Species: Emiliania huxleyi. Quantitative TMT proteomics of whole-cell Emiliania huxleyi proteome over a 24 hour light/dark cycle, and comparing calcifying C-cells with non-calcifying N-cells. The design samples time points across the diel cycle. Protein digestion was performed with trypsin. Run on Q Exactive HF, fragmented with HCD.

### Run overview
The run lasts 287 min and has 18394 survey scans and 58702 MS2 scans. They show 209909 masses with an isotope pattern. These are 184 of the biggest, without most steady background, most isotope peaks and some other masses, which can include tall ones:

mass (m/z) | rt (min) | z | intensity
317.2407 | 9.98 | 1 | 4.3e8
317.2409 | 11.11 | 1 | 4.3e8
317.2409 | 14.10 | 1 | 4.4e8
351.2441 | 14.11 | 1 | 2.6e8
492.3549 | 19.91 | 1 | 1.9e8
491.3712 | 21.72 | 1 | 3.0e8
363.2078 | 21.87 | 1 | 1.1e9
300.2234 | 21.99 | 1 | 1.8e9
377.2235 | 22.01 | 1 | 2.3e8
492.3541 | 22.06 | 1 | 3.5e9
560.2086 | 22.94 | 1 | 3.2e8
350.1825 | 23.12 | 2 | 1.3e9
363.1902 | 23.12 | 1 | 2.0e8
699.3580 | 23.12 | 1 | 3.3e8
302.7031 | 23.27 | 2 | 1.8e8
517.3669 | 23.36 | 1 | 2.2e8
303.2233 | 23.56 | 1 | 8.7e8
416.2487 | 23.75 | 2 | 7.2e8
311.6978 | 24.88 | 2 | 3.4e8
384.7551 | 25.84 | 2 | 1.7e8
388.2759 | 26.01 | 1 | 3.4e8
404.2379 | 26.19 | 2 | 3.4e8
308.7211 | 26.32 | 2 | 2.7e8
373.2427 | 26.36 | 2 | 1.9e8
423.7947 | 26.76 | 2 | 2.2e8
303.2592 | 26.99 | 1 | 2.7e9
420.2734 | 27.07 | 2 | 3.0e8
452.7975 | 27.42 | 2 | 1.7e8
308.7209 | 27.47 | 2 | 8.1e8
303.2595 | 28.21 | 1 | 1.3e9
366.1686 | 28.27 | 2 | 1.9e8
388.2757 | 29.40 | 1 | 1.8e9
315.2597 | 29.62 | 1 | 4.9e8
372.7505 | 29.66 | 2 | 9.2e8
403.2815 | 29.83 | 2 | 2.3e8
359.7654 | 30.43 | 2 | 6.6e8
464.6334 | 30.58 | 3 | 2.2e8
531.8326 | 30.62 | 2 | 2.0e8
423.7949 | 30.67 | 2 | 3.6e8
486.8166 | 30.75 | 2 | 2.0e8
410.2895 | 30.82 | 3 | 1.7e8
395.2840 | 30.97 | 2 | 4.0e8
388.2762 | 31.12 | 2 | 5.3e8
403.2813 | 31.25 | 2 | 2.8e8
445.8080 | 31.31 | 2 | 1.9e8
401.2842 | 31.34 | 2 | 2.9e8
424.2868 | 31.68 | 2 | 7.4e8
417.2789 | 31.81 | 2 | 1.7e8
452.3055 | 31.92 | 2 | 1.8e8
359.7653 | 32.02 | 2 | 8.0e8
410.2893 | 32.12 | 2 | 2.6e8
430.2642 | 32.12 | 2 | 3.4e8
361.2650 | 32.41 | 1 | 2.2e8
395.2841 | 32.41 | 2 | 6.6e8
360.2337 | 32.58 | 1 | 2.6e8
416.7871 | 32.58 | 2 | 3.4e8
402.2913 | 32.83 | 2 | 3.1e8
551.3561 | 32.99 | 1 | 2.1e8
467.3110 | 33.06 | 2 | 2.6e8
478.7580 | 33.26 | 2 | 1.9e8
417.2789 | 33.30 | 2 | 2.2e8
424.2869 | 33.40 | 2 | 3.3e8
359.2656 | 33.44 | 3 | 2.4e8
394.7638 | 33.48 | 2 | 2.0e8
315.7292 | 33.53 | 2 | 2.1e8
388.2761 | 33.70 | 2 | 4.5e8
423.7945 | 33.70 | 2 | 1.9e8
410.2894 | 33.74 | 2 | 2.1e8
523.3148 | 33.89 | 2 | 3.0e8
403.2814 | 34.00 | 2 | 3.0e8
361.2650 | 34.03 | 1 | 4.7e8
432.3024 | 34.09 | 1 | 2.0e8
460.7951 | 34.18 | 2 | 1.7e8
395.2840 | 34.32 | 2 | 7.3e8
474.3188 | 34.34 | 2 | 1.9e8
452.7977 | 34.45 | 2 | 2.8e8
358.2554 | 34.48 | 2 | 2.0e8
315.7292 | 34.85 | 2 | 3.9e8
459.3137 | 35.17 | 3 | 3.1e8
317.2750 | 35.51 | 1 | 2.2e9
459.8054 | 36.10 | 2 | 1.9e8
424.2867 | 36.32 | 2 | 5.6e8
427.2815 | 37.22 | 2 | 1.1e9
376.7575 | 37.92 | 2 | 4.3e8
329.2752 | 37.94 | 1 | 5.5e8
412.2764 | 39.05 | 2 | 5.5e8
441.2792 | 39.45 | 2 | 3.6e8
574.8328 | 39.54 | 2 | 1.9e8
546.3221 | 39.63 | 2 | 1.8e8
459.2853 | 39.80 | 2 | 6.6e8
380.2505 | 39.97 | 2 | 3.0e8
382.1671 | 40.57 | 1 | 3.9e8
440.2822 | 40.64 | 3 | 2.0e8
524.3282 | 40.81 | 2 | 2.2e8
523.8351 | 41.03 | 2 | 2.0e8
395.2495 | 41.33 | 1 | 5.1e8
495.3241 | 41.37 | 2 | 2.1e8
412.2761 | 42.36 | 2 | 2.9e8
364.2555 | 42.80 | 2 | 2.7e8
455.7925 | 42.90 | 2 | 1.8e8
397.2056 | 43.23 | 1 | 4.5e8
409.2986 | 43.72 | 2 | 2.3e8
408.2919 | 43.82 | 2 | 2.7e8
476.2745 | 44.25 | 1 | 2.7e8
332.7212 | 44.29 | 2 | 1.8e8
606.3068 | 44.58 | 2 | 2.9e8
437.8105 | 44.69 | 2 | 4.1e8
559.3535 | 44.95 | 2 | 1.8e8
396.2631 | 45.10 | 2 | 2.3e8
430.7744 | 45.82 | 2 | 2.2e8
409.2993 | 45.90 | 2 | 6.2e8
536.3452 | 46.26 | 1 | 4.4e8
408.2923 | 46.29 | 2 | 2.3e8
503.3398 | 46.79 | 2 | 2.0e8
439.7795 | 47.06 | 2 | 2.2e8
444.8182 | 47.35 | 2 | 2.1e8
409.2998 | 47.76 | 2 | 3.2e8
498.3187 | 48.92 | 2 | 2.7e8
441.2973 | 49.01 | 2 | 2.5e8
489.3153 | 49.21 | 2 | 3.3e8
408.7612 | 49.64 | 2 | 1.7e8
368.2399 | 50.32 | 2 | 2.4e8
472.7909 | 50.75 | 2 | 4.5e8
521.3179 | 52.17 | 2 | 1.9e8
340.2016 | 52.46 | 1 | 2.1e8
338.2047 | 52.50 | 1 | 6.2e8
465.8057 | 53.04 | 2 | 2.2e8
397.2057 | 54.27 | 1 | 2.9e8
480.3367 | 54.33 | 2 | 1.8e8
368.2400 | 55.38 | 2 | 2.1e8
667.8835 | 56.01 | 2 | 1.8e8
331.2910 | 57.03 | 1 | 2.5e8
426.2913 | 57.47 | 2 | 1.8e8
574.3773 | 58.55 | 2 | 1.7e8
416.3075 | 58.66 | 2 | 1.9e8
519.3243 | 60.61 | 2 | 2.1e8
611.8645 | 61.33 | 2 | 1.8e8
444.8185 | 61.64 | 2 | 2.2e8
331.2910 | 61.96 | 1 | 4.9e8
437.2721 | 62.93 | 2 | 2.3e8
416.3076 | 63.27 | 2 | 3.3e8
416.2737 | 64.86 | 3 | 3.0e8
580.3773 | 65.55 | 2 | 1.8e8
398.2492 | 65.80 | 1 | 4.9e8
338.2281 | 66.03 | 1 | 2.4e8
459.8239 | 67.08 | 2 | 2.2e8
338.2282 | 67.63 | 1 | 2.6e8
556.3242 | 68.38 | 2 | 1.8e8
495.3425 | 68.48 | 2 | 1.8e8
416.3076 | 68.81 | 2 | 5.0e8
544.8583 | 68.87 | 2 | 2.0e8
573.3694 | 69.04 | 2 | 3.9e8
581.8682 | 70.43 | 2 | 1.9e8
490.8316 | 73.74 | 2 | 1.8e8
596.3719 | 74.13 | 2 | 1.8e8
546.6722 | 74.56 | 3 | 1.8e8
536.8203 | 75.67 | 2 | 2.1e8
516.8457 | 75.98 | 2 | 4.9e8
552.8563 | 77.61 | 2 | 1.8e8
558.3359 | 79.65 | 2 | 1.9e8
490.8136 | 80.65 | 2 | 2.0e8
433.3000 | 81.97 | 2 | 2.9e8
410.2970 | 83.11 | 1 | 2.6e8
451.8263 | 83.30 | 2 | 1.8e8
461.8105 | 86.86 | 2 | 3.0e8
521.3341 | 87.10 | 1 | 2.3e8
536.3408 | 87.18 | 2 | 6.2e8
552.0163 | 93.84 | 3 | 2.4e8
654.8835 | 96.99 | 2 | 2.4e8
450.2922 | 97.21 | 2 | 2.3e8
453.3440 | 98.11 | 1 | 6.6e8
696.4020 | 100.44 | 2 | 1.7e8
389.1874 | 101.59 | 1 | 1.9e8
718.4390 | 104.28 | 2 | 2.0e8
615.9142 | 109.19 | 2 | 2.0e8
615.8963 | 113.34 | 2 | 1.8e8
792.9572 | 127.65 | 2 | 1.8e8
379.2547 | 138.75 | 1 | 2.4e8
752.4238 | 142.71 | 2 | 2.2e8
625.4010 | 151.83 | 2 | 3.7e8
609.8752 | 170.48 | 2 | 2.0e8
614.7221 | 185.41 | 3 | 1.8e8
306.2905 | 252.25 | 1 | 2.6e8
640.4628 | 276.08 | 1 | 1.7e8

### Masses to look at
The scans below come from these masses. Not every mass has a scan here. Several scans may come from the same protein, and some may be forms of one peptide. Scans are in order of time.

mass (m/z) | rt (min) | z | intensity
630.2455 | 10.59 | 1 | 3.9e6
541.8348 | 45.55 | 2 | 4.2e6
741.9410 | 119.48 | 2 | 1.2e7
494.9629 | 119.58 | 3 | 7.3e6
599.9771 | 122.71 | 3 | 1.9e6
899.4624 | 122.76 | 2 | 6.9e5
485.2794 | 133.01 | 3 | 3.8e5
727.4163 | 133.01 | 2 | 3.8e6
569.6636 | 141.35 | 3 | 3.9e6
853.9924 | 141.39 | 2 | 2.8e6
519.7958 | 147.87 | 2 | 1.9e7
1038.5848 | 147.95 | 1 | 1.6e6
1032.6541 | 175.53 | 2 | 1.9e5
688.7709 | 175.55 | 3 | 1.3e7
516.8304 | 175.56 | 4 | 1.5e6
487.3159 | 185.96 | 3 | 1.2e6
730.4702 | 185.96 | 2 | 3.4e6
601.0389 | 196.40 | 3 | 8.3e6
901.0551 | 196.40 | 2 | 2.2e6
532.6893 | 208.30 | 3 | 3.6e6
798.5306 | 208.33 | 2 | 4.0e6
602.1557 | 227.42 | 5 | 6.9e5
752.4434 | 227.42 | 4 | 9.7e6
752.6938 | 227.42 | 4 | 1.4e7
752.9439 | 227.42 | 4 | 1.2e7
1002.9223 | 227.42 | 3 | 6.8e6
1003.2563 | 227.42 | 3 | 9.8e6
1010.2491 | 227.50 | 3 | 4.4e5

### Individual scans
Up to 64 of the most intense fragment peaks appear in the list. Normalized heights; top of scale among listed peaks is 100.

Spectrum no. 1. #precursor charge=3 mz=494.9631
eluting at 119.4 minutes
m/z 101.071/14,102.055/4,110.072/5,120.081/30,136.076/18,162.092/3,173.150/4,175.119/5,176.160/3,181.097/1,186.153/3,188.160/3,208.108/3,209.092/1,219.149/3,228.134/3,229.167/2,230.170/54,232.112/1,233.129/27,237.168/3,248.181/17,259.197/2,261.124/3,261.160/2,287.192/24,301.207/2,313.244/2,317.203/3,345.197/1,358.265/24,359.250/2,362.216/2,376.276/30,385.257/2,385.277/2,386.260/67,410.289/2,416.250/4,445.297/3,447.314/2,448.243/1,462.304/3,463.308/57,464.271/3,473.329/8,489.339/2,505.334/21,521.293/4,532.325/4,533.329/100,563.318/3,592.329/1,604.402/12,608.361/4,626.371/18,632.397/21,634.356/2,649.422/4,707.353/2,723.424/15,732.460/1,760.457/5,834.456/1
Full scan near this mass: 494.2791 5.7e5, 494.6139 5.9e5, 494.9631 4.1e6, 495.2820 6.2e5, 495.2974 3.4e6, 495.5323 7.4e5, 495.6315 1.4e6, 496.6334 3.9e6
Rank 1: (+229.16)-GVFVQPYSK(+229.16)
Assignment confidence: near certain, 99%
Also possible: nothing close
Source protein: Cytochrome f (petA, Q4G3D7)
Fragment assignments: 101.071 = imm(Q) | 120.081 = imm(F) | 136.076 = imm(Y) | 228.134 = VQ internal | 230.170 = cleaved tag | 233.129 = PY-CO internal | 259.197 = a1 | 261.124 = PY internal | 287.192 = b1 | 358.265 = a2 | 359.250 = y1-NH3 | 362.216 = y4++ | 376.276 = y1 | 386.260 = b2 | 445.297 = y2-H2O | 463.308 = y2 | 505.334 = a3 | 533.329 = b3 | 604.402 = a4 | 608.361 = y3-H2O | 626.371 = y3 | 632.397 = b4 | 723.424 = y4 | 732.460 = a5 | 760.457 = b5 | 834.456 = y5-NH3

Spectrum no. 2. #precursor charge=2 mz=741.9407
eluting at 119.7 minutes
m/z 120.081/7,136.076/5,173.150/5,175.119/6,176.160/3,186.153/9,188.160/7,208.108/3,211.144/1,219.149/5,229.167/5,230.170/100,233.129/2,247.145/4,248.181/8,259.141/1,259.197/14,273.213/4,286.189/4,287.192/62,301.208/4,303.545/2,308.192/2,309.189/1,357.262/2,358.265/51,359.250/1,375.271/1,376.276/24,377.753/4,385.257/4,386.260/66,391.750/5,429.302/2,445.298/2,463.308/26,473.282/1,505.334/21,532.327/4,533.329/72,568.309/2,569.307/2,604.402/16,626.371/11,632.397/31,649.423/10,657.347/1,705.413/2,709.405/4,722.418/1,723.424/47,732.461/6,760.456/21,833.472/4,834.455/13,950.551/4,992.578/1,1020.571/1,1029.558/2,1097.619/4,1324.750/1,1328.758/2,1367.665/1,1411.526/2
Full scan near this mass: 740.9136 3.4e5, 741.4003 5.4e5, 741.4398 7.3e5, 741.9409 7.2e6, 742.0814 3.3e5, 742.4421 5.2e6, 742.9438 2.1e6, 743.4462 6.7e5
Same neutral mass as scan 1, at another charge and at about the same time. Shared peaks include that scan's b2, b3, b4, b5, y1, y2, y3 and y4.
Rank 1: (+229.16)-GVFVQPYSK(+229.16)
Assignment confidence: near certain, 99%
Also possible: nothing close
Source protein: Cytochrome f (petA, Q4G3D7)
Fragment assignments: 120.081 = imm(F) | 136.076 = imm(Y) | 219.149 = VF-CO internal | 230.170 = cleaved tag | 247.145 = VF internal | 259.197 = a1 | 287.192 = b1 | 358.265 = a2 | 359.250 = y1-NH3 | 376.276 = y1 | 386.260 = b2 | 445.298 = y2-H2O | 463.308 = y2 | 505.334 = a3 | 533.329 = b3 | 604.402 = a4 | 626.371 = y3 | 632.397 = b4 | 705.413 = y4-H2O | 723.424 = y4 | 732.461 = a5 | 760.456 = b5 | 833.472 = y5-H2O | 834.455 = y5-NH3 | 950.551 = y6 | 992.578 = a7 | 1020.571 = b7 | 1097.619 = y7

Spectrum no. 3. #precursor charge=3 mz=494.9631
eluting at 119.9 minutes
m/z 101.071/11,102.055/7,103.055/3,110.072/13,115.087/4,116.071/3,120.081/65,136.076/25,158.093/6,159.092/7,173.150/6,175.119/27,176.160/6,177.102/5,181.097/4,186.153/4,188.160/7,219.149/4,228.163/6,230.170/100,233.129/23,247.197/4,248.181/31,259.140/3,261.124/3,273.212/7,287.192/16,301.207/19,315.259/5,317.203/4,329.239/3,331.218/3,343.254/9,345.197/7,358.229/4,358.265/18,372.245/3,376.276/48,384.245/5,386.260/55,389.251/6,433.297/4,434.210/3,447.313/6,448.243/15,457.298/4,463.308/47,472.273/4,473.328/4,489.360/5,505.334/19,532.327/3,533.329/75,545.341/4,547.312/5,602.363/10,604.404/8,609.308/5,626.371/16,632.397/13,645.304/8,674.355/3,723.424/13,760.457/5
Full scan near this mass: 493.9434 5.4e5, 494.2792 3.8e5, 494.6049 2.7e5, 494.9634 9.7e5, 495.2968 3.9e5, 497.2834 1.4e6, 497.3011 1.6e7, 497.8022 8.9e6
Same precursor as scan 1. Recurring here: scan 1's b2, b3, b4, b5, y1, y2, y3 and y4.
Rank 1: (+229.16)-GVFVQPYSK(+229.16)
Assignment confidence: near certain, 99%
Also possible: nothing close
Source protein: Cytochrome f (petA, Q4G3D7)
Fragment assignments: 101.071 = imm(Q) | 120.081 = imm(F) | 136.076 = imm(Y) | 230.170 = cleaved tag | 233.129 = PY-CO internal | 261.124 = PY internal | 287.192 = b1 | 358.265 = a2 | 376.276 = y1 | 386.260 = b2 | 463.308 = y2 | 505.334 = a3 | 533.329 = b3 | 604.404 = a4 | 626.371 = y3 | 632.397 = b4 | 723.424 = y4 | 760.457 = b5

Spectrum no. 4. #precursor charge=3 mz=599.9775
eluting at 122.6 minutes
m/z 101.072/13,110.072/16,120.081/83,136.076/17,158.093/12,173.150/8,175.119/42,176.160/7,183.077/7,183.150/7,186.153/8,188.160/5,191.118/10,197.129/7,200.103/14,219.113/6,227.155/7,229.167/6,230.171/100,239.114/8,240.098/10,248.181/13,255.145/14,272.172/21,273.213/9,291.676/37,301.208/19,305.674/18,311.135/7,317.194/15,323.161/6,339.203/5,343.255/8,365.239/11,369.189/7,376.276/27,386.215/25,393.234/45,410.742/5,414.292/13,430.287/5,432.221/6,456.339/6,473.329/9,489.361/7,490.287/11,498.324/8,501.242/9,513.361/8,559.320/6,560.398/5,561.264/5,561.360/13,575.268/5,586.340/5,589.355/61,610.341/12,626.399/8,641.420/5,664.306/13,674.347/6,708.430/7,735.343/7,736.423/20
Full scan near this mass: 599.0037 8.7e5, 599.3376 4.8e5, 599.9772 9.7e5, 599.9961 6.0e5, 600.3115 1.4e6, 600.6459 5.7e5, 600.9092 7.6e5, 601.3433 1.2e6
Rank 1: (+229.16)-YPVFAQQAYDNPR
Assignment confidence: near certain, 99%
Also possible: nothing close
Source protein: Cytochrome f (petA, Q4G3D7)
Fragment assignments: 101.072 = imm(Q) | 120.081 = imm(F) | 136.076 = imm(Y) | 158.093 = y1-NH3 | 175.119 = y1 | 191.118 = FA-CO internal | 197.129 = PV internal | 200.103 = AQ internal | 219.113 = FA internal | 230.171 = cleaved tag | 255.145 = y2-NH3 | 272.172 = y2 | 365.239 = a1 | 369.189 = y3-NH3 | 386.215 = y3 | 393.234 = b1 | 490.287 = b2 | 501.242 = y4 | 561.360 = a3 | 589.355 = b3 | 664.306 = y5 | 708.430 = a4 | 735.343 = y6 | 736.423 = b4

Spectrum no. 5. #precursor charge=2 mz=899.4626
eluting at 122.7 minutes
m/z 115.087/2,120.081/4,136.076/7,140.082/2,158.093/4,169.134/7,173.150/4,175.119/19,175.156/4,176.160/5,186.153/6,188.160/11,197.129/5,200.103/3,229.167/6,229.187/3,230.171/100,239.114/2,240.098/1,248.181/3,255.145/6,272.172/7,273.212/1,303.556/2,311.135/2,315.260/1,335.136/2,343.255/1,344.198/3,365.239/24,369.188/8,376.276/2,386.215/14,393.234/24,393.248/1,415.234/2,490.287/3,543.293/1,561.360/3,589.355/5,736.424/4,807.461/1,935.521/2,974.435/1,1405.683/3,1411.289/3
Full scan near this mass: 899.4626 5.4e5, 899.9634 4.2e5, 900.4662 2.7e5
Same neutral mass as scan 4, at another charge and at about the same time. The peaks in common include that scan's b1, b2, b3, b4, y1, y2 and y3.
Rank 1: (+229.16)-YPVFAQQAYDNPR
Assignment confidence: near certain, 99%
Also possible: nothing close
Source protein: Cytochrome f (petA, Q4G3D7)
Fragment assignments: 120.081 = imm(F) | 136.076 = imm(Y) | 158.093 = y1-NH3 | 169.134 = PV-CO internal | 175.119 = y1 | 197.129 = PV internal | 200.103 = AQ internal | 230.171 = cleaved tag | 255.145 = y2-NH3 | 272.172 = y2 | 344.198 = PVF internal | 365.239 = a1 | 369.188 = y3-NH3 | 386.215 = y3 | 393.234 = b1 | 415.234 = PVFA internal | 490.287 = b2 | 543.293 = PVFAQ internal | 561.360 = a3 | 589.355 = b3 | 736.424 = b4 | 807.461 = b5 | 935.521 = b6 | 974.435 = y8-NH3 | 1405.683 = y12

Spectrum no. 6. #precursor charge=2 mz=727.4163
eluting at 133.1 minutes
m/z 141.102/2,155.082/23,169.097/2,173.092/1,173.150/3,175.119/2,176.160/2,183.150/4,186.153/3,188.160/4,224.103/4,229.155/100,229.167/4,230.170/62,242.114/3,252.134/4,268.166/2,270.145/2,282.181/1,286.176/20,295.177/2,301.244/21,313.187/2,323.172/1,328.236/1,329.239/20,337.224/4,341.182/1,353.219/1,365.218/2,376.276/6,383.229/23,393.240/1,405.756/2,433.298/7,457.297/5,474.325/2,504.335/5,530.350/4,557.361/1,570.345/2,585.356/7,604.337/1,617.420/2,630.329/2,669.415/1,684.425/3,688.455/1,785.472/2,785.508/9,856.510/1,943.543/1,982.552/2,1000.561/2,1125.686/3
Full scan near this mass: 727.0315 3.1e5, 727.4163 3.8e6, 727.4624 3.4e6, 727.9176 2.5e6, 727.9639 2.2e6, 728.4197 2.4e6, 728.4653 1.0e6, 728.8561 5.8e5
Rank 1: (+229.16)-VQQVTASGAPGPL
Assignment confidence: near certain, 99%
Also possible: nothing close
Source protein: a variant or close relative of Cytochrome f (petA, Q4G3D7)
Fragment assignments: 141.102 = AP-CO internal | 155.082 = PG internal | 169.097 = AP internal | 173.092 = TA internal | 229.155 = y2 | 230.170 = cleaved tag | 252.134 = PGP internal | 268.166 = y3-H2O | 286.176 = y3 | 301.244 = a1 | 323.172 = APGP internal | 329.239 = b1 | 365.218 = y4-H2O | 383.229 = y4 | 457.297 = b2 | 557.361 = a3 | 585.356 = b3 | 684.425 = b4 | 785.472 = b5 | 856.510 = b6 | 943.543 = b7 | 982.552 = b8-H2O | 1000.561 = b8

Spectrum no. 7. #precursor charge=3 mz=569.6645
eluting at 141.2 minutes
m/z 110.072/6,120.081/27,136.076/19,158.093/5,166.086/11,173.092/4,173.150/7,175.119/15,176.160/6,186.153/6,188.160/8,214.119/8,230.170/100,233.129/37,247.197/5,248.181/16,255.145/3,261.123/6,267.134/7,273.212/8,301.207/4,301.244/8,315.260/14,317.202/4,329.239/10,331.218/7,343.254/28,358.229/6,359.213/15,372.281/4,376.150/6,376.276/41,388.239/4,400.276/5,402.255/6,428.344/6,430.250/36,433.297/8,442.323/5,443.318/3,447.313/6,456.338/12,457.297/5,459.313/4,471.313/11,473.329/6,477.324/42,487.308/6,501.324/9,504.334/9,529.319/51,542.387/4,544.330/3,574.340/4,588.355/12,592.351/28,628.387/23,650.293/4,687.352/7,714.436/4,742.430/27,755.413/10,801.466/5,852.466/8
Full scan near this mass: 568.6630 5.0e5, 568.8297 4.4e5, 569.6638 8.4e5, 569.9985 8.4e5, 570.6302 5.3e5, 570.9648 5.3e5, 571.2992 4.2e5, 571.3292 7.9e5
Rank 1: (+229.16)-EAVVNIPYDTK(+229.16)
Assignment confidence: near certain, 99%
Also possible: nothing close
Source protein: Cytochrome f (petA, Q4G3D7)
Fragment assignments: 136.076 = imm(Y) | 214.119 = VN internal | 230.170 = cleaved tag | 233.129 = PY-CO internal | 261.123 = PY internal | 331.218 = a1 | 359.213 = b1 | 376.150 = PYD internal | 376.276 = y1 | 402.255 = a2 | 430.250 = b2 | 459.313 = y2-H2O | 477.324 = y2 | 501.324 = a3 | 529.319 = b3 | 574.340 = y3-H2O | 592.351 = y3 | 628.387 = b4 | 714.436 = a5 | 742.430 = b5 | 755.413 = y4 | 852.466 = y5

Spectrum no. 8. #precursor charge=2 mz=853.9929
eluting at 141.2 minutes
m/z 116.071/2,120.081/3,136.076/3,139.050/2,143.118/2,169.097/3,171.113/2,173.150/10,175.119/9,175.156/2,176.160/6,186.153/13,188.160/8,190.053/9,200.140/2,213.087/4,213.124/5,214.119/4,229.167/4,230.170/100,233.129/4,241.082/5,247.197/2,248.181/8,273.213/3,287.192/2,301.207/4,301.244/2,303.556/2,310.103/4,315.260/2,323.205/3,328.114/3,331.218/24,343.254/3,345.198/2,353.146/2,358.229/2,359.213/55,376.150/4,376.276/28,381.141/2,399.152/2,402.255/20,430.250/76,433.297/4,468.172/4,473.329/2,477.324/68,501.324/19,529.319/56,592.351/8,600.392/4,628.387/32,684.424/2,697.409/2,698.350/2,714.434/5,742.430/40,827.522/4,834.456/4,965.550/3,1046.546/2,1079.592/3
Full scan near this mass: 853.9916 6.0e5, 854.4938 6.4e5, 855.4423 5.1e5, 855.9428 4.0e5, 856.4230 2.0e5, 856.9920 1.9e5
The same neutral mass as scan 7, at another charge and at about the same time. The peaks in common include scan 7's b1, b2, b3, b4, b5, y1, y2 and y3.
Rank 1: (+229.16)-EAVVNIPYDTK(+229.16)
Assignment confidence: near certain, 99%
Also possible: nothing close
Source protein: Cytochrome f (petA, Q4G3D7)
Fragment assignments: 136.076 = imm(Y) | 143.118 = AV-CO internal | 171.113 = AV internal | 214.119 = VN internal | 230.170 = cleaved tag | 331.218 = a1 | 359.213 = b1 | 376.150 = PYD internal | 376.276 = y1 | 402.255 = a2 | 430.250 = b2 | 477.324 = y2 | 501.324 = a3 | 529.319 = b3 | 592.351 = y3 | 600.392 = a4 | 628.387 = b4 | 714.434 = a5 | 742.430 = b5 | 834.456 = y5-H2O | 965.550 = y6 | 1079.592 = y7

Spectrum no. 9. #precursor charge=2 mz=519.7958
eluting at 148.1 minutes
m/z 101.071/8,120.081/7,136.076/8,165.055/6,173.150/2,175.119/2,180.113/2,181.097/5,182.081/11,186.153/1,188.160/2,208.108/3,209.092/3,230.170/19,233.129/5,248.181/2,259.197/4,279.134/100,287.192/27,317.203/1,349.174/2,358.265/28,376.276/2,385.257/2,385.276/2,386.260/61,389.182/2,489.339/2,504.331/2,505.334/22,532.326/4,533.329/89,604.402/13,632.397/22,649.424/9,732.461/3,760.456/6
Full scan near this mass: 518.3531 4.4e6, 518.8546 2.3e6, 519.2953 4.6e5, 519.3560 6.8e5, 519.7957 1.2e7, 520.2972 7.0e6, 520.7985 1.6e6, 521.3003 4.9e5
Relative to scan 2, this peptide measures about 444.29 Da lighter. Shared peaks include that scan's b1, b2, b3, b4 and b5. Shifted by that mass: scan 2's y3 to 182.081 (y1 here), y4 to 279.134 (y2 here).
Rank 1: (+229.16)-GVFVQPY
Assignment confidence: near certain, 98%
Also possible: nothing close
Source protein: Cytochrome f (petA, Q4G3D7)
Fragment assignments: 101.071 = imm(Q) | 120.081 = imm(F) | 136.076 = imm(Y) | 182.081 = y1 | 230.170 = cleaved tag | 259.197 = a1 | 279.134 = y2 | 287.192 = b1 | 358.265 = a2 | 386.260 = b2 | 389.182 = y3-H2O | 505.334 = a3 | 533.329 = b3 | 604.402 = a4 | 632.397 = b4 | 732.461 = a5 | 760.456 = b5

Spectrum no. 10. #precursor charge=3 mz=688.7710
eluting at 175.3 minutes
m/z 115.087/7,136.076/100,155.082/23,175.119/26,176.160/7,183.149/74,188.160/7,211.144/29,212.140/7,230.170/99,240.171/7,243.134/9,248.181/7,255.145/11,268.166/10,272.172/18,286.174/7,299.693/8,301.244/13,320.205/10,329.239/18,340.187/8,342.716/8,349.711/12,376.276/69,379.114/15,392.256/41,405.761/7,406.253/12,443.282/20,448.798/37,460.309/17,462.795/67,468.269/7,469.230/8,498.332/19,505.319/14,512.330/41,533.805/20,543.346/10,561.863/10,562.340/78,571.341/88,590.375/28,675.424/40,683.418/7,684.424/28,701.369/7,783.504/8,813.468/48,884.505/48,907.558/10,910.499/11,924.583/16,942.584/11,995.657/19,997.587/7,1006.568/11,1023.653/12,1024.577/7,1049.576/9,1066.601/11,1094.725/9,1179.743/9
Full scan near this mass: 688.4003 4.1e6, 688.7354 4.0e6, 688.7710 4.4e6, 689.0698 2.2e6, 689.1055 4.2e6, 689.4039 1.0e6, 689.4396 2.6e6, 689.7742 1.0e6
Rank 1: (+229.16)-TRPNILVVGPILGEK(+229.16)
Assignment confidence: near certain, 99%
Also possible: nothing close
Source protein: Cytochrome f (petA, Q4G3D7)
Fragment assignments: 230.170 = cleaved tag | 268.166 = GPI internal | 349.711 = b4++ | 376.276 = y1 | 406.253 = b5++ | 443.282 = y6++ | 462.795 = b6++ | 505.319 = y2 | 512.330 = b7++ | 561.863 = b8++ | 562.340 = y3 | 590.375 = b9++ | 675.424 = y4 | 907.558 = b6-NH3 | 924.583 = b6 | 942.584 = y7 | 995.657 = a7 | 1023.653 = b7 | 1179.743 = b9

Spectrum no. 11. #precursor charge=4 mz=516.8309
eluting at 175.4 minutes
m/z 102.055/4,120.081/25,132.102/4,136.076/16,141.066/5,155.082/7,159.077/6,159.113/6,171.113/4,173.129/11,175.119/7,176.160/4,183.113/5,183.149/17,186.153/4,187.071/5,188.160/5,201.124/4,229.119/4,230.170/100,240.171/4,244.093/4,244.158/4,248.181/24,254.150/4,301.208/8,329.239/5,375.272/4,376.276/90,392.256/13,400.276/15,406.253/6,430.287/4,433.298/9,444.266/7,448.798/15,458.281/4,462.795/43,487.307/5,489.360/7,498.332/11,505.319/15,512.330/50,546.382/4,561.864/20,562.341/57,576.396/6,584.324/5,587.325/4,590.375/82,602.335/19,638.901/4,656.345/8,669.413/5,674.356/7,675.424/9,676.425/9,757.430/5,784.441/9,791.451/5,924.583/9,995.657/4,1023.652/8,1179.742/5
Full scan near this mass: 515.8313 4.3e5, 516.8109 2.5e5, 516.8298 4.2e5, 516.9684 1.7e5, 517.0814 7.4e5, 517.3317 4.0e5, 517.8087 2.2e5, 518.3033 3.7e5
Same neutral mass as scan 10, at another charge and at about the same time. Recurring here: that scan's b7++, b8++, b9, b9++, y1, y2, y3 and y4.
Rank 1: (+229.16)-TRPNILVVGPILGEK(+229.16)
Assignment confidence: near certain, 99%
Also possible: nothing close
Source protein: Cytochrome f (petA, Q4G3D7)
Fragment assignments: 102.055 = imm(E) | 155.082 = GP internal | 159.077 = GE-CO internal | 171.113 = LG internal | 187.071 = GE internal | 230.170 = cleaved tag | 244.158 = y2-H2O++ | 254.150 = VGP internal | 376.276 = y1 | 406.253 = b5++ | 462.795 = b6++ | 487.307 = y2-H2O | 505.319 = y2 | 512.330 = b7++ | 561.864 = b8++ | 562.341 = y3 | 590.375 = b9++ | 638.901 = b10++ | 675.424 = y4 | 924.583 = b6 | 995.657 = a7 | 1023.652 = b7 | 1179.742 = b9

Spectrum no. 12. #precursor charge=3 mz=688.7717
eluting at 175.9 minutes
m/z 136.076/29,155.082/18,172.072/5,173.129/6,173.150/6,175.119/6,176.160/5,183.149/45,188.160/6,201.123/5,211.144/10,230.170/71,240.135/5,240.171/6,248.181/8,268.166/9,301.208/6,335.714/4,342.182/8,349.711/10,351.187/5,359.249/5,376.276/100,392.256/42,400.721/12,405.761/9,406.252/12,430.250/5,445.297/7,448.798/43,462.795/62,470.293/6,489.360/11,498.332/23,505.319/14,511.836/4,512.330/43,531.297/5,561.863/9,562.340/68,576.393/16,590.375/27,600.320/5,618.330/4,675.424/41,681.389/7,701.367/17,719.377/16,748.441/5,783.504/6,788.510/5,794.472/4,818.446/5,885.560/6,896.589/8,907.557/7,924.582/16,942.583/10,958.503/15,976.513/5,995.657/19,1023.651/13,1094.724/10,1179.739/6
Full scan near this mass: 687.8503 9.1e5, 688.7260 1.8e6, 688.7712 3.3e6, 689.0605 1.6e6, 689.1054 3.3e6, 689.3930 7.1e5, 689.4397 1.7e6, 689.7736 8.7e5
Same neutral mass as scan 11, at another charge and at about the same time. The peaks in common include scan 11's b7++, b8++, b9, b9++, y1, y2, y3 and y4.
Rank 1: (+229.16)-TRPNILVVGPILGEK(+229.16)
Assignment confidence: near certain, 99%
Also possible: nothing close
Source protein: Cytochrome f (petA, Q4G3D7)
Fragment assignments: 155.082 = GP internal | 183.149 = PI-CO internal | 211.144 = PI internal | 230.170 = cleaved tag | 268.166 = GPI internal | 349.711 = b4++ | 359.249 = y1-NH3 | 376.276 = y1 | 406.252 = b5++ | 462.795 = b6++ | 470.293 = b2-NH3 | 505.319 = y2 | 512.330 = b7++ | 561.863 = b8++ | 562.340 = y3 | 590.375 = b9++ | 675.424 = y4 | 681.389 = b4-NH3 | 788.510 = y5 | 794.472 = b5-NH3 | 885.560 = y6 | 896.589 = a6 | 907.557 = b6-NH3 | 924.582 = b6 | 942.583 = y7 | 995.657 = a7 | 1023.651 = b7 | 1179.739 = b9

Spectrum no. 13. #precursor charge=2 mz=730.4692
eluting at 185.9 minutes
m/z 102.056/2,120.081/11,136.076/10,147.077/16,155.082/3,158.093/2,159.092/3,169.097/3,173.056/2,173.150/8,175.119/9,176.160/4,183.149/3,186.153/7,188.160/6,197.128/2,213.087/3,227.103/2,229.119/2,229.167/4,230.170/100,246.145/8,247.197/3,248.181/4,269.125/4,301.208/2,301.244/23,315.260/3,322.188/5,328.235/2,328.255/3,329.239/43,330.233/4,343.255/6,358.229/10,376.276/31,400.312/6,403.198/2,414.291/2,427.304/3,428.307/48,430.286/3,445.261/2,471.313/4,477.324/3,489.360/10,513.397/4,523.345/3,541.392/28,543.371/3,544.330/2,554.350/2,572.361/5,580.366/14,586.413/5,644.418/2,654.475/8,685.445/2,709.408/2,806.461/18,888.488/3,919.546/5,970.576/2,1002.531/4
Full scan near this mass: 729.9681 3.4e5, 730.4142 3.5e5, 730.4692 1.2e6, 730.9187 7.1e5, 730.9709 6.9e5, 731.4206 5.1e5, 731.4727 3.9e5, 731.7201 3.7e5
Rank 1: (+229.16)-VVILPEGFK(+229.16)
Assignment confidence: near certain, 99%
Also possible: nothing close
Source protein: Cytochrome f (petA, Q4G3D7)
Fragment assignments: 102.056 = imm(E) | 120.081 = imm(F) | 227.103 = PE internal | 230.170 = cleaved tag | 301.244 = a1 | 329.239 = b1 | 376.276 = y1 | 400.312 = a2 | 428.307 = b2 | 513.397 = a3 | 523.345 = y2 | 541.392 = b3 | 580.366 = y3 | 654.475 = b4 | 709.408 = y4 | 806.461 = y5 | 919.546 = y6

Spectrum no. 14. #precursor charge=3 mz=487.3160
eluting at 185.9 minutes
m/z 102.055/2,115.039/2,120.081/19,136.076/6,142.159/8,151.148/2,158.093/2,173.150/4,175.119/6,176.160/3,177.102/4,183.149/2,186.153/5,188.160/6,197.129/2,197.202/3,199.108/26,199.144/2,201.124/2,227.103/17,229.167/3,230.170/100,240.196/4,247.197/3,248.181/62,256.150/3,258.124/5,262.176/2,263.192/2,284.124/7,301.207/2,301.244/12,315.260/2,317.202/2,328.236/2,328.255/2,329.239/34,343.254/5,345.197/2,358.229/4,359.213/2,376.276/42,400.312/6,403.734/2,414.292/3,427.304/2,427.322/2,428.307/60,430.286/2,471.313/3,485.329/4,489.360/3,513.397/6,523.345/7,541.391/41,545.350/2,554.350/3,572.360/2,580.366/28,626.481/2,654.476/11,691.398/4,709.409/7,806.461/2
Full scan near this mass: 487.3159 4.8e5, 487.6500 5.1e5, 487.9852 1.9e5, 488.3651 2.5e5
Same neutral mass as scan 13, in a different charge state and at about the same time. Shared peaks include that scan's b2, b3, b4, y1, y2, y3, y4 and y5.
Rank 1: (+229.16)-VVILPEGFK(+229.16)
Assignment confidence: near certain, 99%
Also possible: nothing close
Source protein: Cytochrome f (petA, Q4G3D7)
Fragment assignments: 102.055 = imm(E) | 120.081 = imm(F) | 199.108 = PE-CO internal | 227.103 = PE internal | 230.170 = cleaved tag | 262.176 = y2++ | 284.124 = PEG internal | 301.244 = a1 | 329.239 = b1 | 376.276 = y1 | 400.312 = a2 | 403.734 = y5++ | 428.307 = b2 | 513.397 = a3 | 523.345 = y2 | 541.391 = b3 | 580.366 = y3 | 626.481 = a4 | 654.476 = b4 | 691.398 = y4-H2O | 709.409 = y4 | 806.461 = y5

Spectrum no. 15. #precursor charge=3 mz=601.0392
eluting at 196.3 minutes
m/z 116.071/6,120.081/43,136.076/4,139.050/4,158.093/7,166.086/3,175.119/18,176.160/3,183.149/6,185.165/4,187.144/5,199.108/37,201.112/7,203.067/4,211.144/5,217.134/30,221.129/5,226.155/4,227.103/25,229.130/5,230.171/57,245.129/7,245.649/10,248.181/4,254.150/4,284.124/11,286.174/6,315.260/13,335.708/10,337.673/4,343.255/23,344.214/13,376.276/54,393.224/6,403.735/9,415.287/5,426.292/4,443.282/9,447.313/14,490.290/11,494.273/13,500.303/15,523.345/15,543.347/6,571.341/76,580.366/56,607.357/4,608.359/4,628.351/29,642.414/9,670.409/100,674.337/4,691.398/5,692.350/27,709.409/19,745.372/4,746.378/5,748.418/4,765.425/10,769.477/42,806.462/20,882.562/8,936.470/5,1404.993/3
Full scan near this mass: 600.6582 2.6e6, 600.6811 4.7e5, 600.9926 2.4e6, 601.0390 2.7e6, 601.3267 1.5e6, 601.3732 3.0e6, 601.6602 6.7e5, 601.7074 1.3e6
Against scan 14, the neutral mass is about 341.17 Da heavier. Shared peaks include scan 14's y1, y2, y3, y4, y5 and y5++. Shifted by that mass: scan 14's b1 to 670.409 (b5 here), b2 to 769.477 (b6 here), b3 to 882.562 (b7 here).
Rank 1: (+229.16)-NVGAVVILPEGFK(+229.16)
Assignment confidence: near certain, 99%
Also possible: nothing close
Source protein: Cytochrome f (petA, Q4G3D7)
Fragment assignments: 120.081 = imm(F) | 183.149 = LP-CO internal | 199.108 = PE-CO internal | 211.144 = LP internal | 227.103 = PE internal | 230.171 = cleaved tag | 284.124 = PEG internal | 344.214 = b1 | 376.276 = y1 | 403.735 = y5++ | 415.287 = a2 | 443.282 = b2 | 500.303 = b3 | 523.345 = y2 | 543.347 = a4 | 571.341 = b4 | 580.366 = y3 | 642.414 = a5 | 670.409 = b5 | 691.398 = y4-H2O | 709.409 = y4 | 769.477 = b6 | 806.462 = y5 | 882.562 = b7

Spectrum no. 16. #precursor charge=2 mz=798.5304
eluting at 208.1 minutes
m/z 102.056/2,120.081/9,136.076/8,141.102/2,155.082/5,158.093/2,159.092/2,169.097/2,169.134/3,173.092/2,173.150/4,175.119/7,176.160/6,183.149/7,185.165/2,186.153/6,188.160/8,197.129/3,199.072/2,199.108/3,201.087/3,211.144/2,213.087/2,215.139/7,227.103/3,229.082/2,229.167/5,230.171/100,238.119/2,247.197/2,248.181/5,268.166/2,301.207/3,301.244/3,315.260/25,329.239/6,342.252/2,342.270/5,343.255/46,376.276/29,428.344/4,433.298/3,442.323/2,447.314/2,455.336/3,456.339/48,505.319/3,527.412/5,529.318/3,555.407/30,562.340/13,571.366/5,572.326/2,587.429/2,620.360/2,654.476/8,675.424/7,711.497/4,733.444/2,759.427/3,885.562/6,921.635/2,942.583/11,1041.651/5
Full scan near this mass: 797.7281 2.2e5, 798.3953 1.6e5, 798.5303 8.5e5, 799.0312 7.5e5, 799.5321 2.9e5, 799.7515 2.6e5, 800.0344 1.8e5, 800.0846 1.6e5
Against scan 10, this peptide measures about 468.24 Da lighter. Recurring here: that scan's y1, y2, y3, y4 and y7. Shifted by that mass: that scan's b6 to 456.339 (b2 here), b7 to 555.407 (b3 here), b9 to 711.497 (b5 here).
Rank 1: (+229.16)-ILVVGPILGEK(+229.16)
Assignment confidence: near certain, 99%
Also possible: nothing close
Source protein: Cytochrome f (petA, Q4G3D7)
Fragment assignments: 102.056 = imm(E) | 155.082 = GP internal | 183.149 = PI-CO internal | 211.144 = PI internal | 230.171 = cleaved tag | 268.166 = GPI internal | 315.260 = a1 | 343.255 = b1 | 376.276 = y1 | 428.344 = a2 | 456.339 = b2 | 505.319 = y2 | 527.412 = a3 | 555.407 = b3 | 562.340 = y3 | 654.476 = b4 | 675.424 = y4 | 711.497 = b5 | 885.562 = y6 | 921.635 = b7 | 942.583 = y7 | 1041.651 = y8

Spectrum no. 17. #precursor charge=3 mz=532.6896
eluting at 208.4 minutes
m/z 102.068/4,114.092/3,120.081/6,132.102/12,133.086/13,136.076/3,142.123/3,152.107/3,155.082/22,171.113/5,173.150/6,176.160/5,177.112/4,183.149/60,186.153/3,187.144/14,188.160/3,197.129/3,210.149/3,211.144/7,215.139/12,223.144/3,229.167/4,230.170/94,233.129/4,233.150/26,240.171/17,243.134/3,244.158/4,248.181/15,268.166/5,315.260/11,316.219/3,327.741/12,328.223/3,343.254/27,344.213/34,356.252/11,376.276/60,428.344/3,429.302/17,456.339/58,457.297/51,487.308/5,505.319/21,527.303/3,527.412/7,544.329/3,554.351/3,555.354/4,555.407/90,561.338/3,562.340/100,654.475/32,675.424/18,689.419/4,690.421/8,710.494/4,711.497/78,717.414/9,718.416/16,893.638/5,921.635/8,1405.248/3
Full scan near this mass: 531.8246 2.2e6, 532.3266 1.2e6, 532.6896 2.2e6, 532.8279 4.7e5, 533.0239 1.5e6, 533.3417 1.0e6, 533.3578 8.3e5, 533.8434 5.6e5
The same neutral mass as scan 16, at another charge and at about the same time. The peaks in common include that scan's b3, b4, b5, b7, y1, y2, y3 and y4.
Rank 1: (+229.16)-ILVVGPILGEK(+229.16)
Assignment confidence: near certain, 99%
Also possible: nothing close
Source protein: Cytochrome f (petA, Q4G3D7)
Fragment assignments: 155.082 = GP internal | 171.113 = LG internal | 183.149 = PI-CO internal | 211.144 = PI internal | 230.170 = cleaved tag | 244.158 = y2-H2O++ | 268.166 = GPI internal | 315.260 = a1 | 343.254 = b1 | 376.276 = y1 | 428.344 = a2 | 456.339 = b2 | 487.308 = y2-H2O | 505.319 = y2 | 527.412 = a3 | 544.329 = y3-H2O | 555.407 = b3 | 562.340 = y3 | 654.475 = b4 | 675.424 = y4 | 711.497 = b5 | 893.638 = a7 | 921.635 = b7

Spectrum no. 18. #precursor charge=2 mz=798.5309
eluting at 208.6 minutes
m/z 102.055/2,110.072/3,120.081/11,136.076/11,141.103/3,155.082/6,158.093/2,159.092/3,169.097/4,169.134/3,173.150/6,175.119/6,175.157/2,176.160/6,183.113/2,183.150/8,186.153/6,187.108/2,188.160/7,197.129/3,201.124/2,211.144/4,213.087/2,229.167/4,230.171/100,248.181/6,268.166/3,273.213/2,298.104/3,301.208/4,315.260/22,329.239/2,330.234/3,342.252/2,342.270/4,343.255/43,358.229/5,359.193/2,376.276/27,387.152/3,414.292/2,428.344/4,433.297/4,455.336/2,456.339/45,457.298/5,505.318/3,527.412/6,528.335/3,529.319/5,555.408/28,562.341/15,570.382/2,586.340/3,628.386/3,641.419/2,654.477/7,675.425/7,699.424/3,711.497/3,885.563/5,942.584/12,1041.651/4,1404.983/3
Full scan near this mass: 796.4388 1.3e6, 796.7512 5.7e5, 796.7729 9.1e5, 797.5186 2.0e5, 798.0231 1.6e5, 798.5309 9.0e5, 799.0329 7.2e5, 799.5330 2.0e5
The same neutral mass as scan 17, in a different charge state and at about the same time. Shared peaks include that scan's b2, b3, b4, b5, y1, y2, y3 and y4.
Rank 1: (+229.16)-ILVVGPILGEK(+229.16)
Assignment confidence: near certain, 99%
Also possible: nothing close
Source protein: Cytochrome f (petA, Q4G3D7)
Fragment assignments: 102.055 = imm(E) | 155.082 = GP internal | 183.150 = PI-CO internal | 211.144 = PI internal | 230.171 = cleaved tag | 268.166 = GPI internal | 315.260 = a1 | 343.255 = b1 | 376.276 = y1 | 428.344 = a2 | 456.339 = b2 | 505.318 = y2 | 527.412 = a3 | 555.408 = b3 | 562.341 = y3 | 654.477 = b4 | 675.425 = y4 | 711.497 = b5 | 885.563 = y6 | 942.584 = y7 | 1041.651 = y8

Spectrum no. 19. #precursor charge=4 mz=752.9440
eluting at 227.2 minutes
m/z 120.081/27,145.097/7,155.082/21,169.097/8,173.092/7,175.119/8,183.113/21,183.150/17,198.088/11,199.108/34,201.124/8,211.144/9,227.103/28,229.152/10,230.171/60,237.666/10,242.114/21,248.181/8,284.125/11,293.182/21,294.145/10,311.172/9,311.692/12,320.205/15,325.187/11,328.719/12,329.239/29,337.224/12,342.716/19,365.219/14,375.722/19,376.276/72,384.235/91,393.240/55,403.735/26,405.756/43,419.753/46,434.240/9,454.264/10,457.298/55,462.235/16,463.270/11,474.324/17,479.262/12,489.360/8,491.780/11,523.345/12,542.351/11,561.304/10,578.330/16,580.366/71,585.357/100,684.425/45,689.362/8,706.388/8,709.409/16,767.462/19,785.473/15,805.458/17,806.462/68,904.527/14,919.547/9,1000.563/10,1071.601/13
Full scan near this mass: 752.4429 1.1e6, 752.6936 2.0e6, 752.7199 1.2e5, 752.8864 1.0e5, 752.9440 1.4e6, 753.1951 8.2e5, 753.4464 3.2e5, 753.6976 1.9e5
Rank 1: (+229.16)-VQQVTASGAPGPLNVGAVVILPEGFK(+229.16) as its M+2 isotope
Assignment confidence: near certain, 99%
Also possible: nothing close
Source protein: a variant or close relative of Cytochrome f (petA, Q4G3D7)
Fragment assignments: 120.081 = imm(F) | 145.097 = TA-CO internal | 155.082 = PG internal | 169.097 = AP internal | 173.092 = TA internal | 183.113 = VT-H2O internal | 183.150 = PL-CO internal | 199.108 = PE-CO internal | 201.124 = VT internal | 211.144 = PL internal | 227.103 = PE internal | 230.171 = cleaved tag | 284.125 = PEG internal | 325.187 = PLN internal | 329.239 = b1 | 365.219 = PGPL internal | 376.276 = y1 | 403.735 = y5++ | 457.298 = b2 | 479.262 = PGPLN internal | 523.345 = y2 | 578.330 = PGPLNV internal | 580.366 = y3 | 585.357 = b3 | 684.425 = b4 | 709.409 = y4 | 767.462 = b5-H2O | 785.473 = b5 | 806.462 = y5 | 919.547 = y6 | 1000.563 = b8 | 1071.601 = b9

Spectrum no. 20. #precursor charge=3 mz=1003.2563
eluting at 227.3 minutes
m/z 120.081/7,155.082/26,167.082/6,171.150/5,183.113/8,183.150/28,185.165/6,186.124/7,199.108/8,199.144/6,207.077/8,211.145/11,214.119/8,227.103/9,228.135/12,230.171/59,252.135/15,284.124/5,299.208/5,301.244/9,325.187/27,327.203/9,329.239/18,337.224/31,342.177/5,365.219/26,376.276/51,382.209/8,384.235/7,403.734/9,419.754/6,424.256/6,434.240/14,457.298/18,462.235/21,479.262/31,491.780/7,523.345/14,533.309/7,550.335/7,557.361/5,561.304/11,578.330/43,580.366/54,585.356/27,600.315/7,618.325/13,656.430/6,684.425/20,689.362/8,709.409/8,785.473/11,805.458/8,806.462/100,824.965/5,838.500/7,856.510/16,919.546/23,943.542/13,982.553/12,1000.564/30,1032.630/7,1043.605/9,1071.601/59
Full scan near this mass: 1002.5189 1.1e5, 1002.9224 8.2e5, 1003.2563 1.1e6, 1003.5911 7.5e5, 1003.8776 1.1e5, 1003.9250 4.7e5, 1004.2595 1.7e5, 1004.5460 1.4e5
Rank 1: (+229.16)-VQQVTASGAPGPLNVGAVVILPEGFK(+229.16) as its M+1 isotope
Assignment confidence: near certain, 99%
Also possible: nothing close
Source protein: a variant or close relative of Cytochrome f (petA, Q4G3D7)
Fragment assignments: 120.081 = imm(F) | 155.082 = PG internal | 171.150 = VV-CO internal | 183.150 = PL-CO internal | 186.124 = NV-CO internal | 199.108 = PE-CO internal | 199.144 = VV internal | 211.145 = PL internal | 214.119 = NV internal | 227.103 = PE internal | 228.135 = QV internal | 230.171 = cleaved tag | 252.135 = PGP internal | 284.124 = PEG internal | 301.244 = a1 | 325.187 = PLN internal | 327.203 = LNV internal | 329.239 = b1 | 342.177 = NVGA internal | 365.219 = PGPL internal | 376.276 = y1 | 382.209 = GPLN internal | 403.734 = y5++ | 424.256 = PLNV internal | 457.298 = b2 | 479.262 = PGPLN internal | 523.345 = y2 | 557.361 = a3 | 578.330 = PGPLNV internal | 580.366 = y3 | 585.356 = b3 | 656.430 = a4 | 684.425 = b4 | 709.409 = y4 | 785.473 = b5 | 806.462 = y5 | 838.500 = b6-H2O | 856.510 = b6 | 919.546 = y6 | 943.542 = b7 | 982.553 = b8-H2O | 1000.564 = b8 | 1032.630 = y7 | 1043.605 = a9 | 1071.601 = b9

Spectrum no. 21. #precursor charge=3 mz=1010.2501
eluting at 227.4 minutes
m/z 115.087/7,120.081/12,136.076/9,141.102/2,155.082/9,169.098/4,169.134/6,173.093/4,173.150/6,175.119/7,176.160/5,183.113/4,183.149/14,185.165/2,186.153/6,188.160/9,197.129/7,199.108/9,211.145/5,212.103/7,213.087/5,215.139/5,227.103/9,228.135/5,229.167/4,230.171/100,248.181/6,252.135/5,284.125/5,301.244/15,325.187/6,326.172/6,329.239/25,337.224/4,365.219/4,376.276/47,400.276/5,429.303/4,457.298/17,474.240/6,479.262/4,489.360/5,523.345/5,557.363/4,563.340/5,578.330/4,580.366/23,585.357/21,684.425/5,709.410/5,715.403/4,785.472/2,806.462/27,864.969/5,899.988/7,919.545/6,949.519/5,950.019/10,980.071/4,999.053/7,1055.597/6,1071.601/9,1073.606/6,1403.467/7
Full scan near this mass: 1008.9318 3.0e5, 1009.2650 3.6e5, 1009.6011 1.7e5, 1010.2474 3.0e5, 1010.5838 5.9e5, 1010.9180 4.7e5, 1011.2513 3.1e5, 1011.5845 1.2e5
Rank 1: no confident match

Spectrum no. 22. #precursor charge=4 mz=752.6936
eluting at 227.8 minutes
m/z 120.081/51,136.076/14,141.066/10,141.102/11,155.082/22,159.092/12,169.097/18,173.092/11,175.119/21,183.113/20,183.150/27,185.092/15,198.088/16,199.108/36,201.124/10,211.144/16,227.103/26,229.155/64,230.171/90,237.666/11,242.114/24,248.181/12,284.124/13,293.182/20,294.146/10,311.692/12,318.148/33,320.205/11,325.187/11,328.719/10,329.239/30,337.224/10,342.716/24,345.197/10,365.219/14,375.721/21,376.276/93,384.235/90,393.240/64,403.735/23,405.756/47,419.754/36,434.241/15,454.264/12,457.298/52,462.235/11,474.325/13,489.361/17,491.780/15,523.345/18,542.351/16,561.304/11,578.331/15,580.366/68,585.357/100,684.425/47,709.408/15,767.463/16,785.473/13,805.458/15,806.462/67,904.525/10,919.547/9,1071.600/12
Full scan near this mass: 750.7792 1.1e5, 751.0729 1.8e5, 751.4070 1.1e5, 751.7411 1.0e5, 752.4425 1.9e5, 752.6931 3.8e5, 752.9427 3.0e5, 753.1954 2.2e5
Rank 1: (+229.16)-VQQVTASGAPGPLNVGAVVILPEGFK(+229.16) as its M+1 isotope
Assignment confidence: very likely, 90%
Also possible: nothing close
Source protein: a variant or close relative of Cytochrome f (petA, Q4G3D7)
Fragment assignments: 120.081 = imm(F) | 230.171 = cleaved tag | 284.124 = PEG internal | 325.187 = PLN internal | 329.239 = b1 | 365.219 = PGPL internal | 376.276 = y1 | 403.735 = y5++ | 457.298 = b2 | 523.345 = y2 | 578.331 = PGPLNV internal | 580.366 = y3 | 585.357 = b3 | 684.425 = b4 | 709.408 = y4 | 767.463 = b5-H2O | 785.473 = b5 | 806.462 = y5 | 919.547 = y6 | 1071.600 = b9

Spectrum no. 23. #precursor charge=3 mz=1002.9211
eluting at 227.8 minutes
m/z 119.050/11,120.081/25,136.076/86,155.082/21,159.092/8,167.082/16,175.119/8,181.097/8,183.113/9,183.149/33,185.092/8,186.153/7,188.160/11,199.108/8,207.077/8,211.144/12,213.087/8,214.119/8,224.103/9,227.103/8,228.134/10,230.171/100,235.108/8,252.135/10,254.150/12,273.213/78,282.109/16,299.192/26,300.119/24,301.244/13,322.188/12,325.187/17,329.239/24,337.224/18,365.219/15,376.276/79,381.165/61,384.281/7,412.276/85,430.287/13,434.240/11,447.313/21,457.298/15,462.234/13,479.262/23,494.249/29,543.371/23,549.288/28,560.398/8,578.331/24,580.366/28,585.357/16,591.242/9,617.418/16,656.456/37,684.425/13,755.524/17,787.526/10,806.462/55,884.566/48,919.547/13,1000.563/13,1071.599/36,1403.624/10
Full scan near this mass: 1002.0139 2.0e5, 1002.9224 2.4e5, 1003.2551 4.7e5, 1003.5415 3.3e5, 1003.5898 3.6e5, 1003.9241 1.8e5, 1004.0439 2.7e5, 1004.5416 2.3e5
Relative to scan 15, the neutral mass is about 1205.65 Da heavier. Recurring here: scan 15's y1, y3 and y5.
Rank 1: (+229.16)-VQQVTASGAPGPLNVGAVVILPEGFK(+229.16)
Assignment confidence: very likely, 90%
Also possible: nothing close
Source protein: a variant or close relative of Cytochrome f (petA, Q4G3D7)
Fragment assignments: 120.081 = imm(F) | 228.134 = VGA internal | 230.171 = cleaved tag | 252.135 = PGP internal | 301.244 = a1 | 325.187 = PLN internal | 329.239 = b1 | 365.219 = PGPL internal | 376.276 = y1 | 457.298 = b2 | 479.262 = PGPLN internal | 578.331 = PGPLNV internal | 580.366 = y3 | 585.357 = b3 | 684.425 = b4 | 806.462 = y5 | 919.547 = y6 | 1000.563 = b8 | 1071.599 = b9

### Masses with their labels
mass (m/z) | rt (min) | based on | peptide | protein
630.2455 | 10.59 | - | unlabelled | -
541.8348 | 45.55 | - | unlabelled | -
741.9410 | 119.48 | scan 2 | (+229.16)-GVFVQPYSK(+229.16) | petA
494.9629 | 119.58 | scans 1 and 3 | (+229.16)-GVFVQPYSK(+229.16) | petA
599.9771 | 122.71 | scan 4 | (+229.16)-YPVFAQQAYDNPR | petA
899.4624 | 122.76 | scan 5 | (+229.16)-YPVFAQQAYDNPR | petA
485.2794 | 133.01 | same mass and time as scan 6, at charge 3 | (+229.16)-VQQVTASGAPGPL | a variant or close relative of petA
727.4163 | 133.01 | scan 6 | (+229.16)-VQQVTASGAPGPL | a variant or close relative of petA
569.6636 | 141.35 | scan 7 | (+229.16)-EAVVNIPYDTK(+229.16) | petA
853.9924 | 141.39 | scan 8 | (+229.16)-EAVVNIPYDTK(+229.16) | petA
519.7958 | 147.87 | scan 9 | (+229.16)-GVFVQPY | petA
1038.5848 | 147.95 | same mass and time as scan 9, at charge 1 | (+229.16)-GVFVQPY | petA
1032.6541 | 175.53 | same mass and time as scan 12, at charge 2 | (+229.16)-TRPNILVVGPILGEK(+229.16) | petA
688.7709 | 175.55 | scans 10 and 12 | (+229.16)-TRPNILVVGPILGEK(+229.16) | petA
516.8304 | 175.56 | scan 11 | (+229.16)-TRPNILVVGPILGEK(+229.16) | petA
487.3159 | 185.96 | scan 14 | (+229.16)-VVILPEGFK(+229.16) | petA
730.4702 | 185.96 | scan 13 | (+229.16)-VVILPEGFK(+229.16) | petA
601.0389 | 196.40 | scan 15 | (+229.16)-NVGAVVILPEGFK(+229.16) | petA
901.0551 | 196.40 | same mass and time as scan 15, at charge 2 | (+229.16)-NVGAVVILPEGFK(+229.16) | petA
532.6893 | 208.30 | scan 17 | (+229.16)-ILVVGPILGEK(+229.16) | petA
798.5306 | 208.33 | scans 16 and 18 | (+229.16)-ILVVGPILGEK(+229.16) | petA
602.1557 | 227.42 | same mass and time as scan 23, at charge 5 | (+229.16)-VQQVTASGAPGPLNVGAVVILPEGFK(+229.16) | a variant or close relative of petA
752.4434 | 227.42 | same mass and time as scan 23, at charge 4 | (+229.16)-VQQVTASGAPGPLNVGAVVILPEGFK(+229.16) | a variant or close relative of petA
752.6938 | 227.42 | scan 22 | (+229.16)-VQQVTASGAPGPLNVGAVVILPEGFK(+229.16) as its M+1 isotope | a variant or close relative of petA
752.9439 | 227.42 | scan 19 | (+229.16)-VQQVTASGAPGPLNVGAVVILPEGFK(+229.16) as its M+2 isotope | a variant or close relative of petA
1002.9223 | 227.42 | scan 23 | (+229.16)-VQQVTASGAPGPLNVGAVVILPEGFK(+229.16) | a variant or close relative of petA
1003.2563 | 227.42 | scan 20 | (+229.16)-VQQVTASGAPGPLNVGAVVILPEGFK(+229.16) as its M+1 isotope | a variant or close relative of petA
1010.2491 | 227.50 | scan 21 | unlabelled | -

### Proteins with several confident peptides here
- Scans 1, 2, 3, 4, 5, 6, 7, 8, 9, 10, 11, 12, 13, 14, 15, 16, 17, 18, 19, 20, 22 and 23: 10 peptides of Cytochrome f (petA, Q4G3D7) or of its close relatives.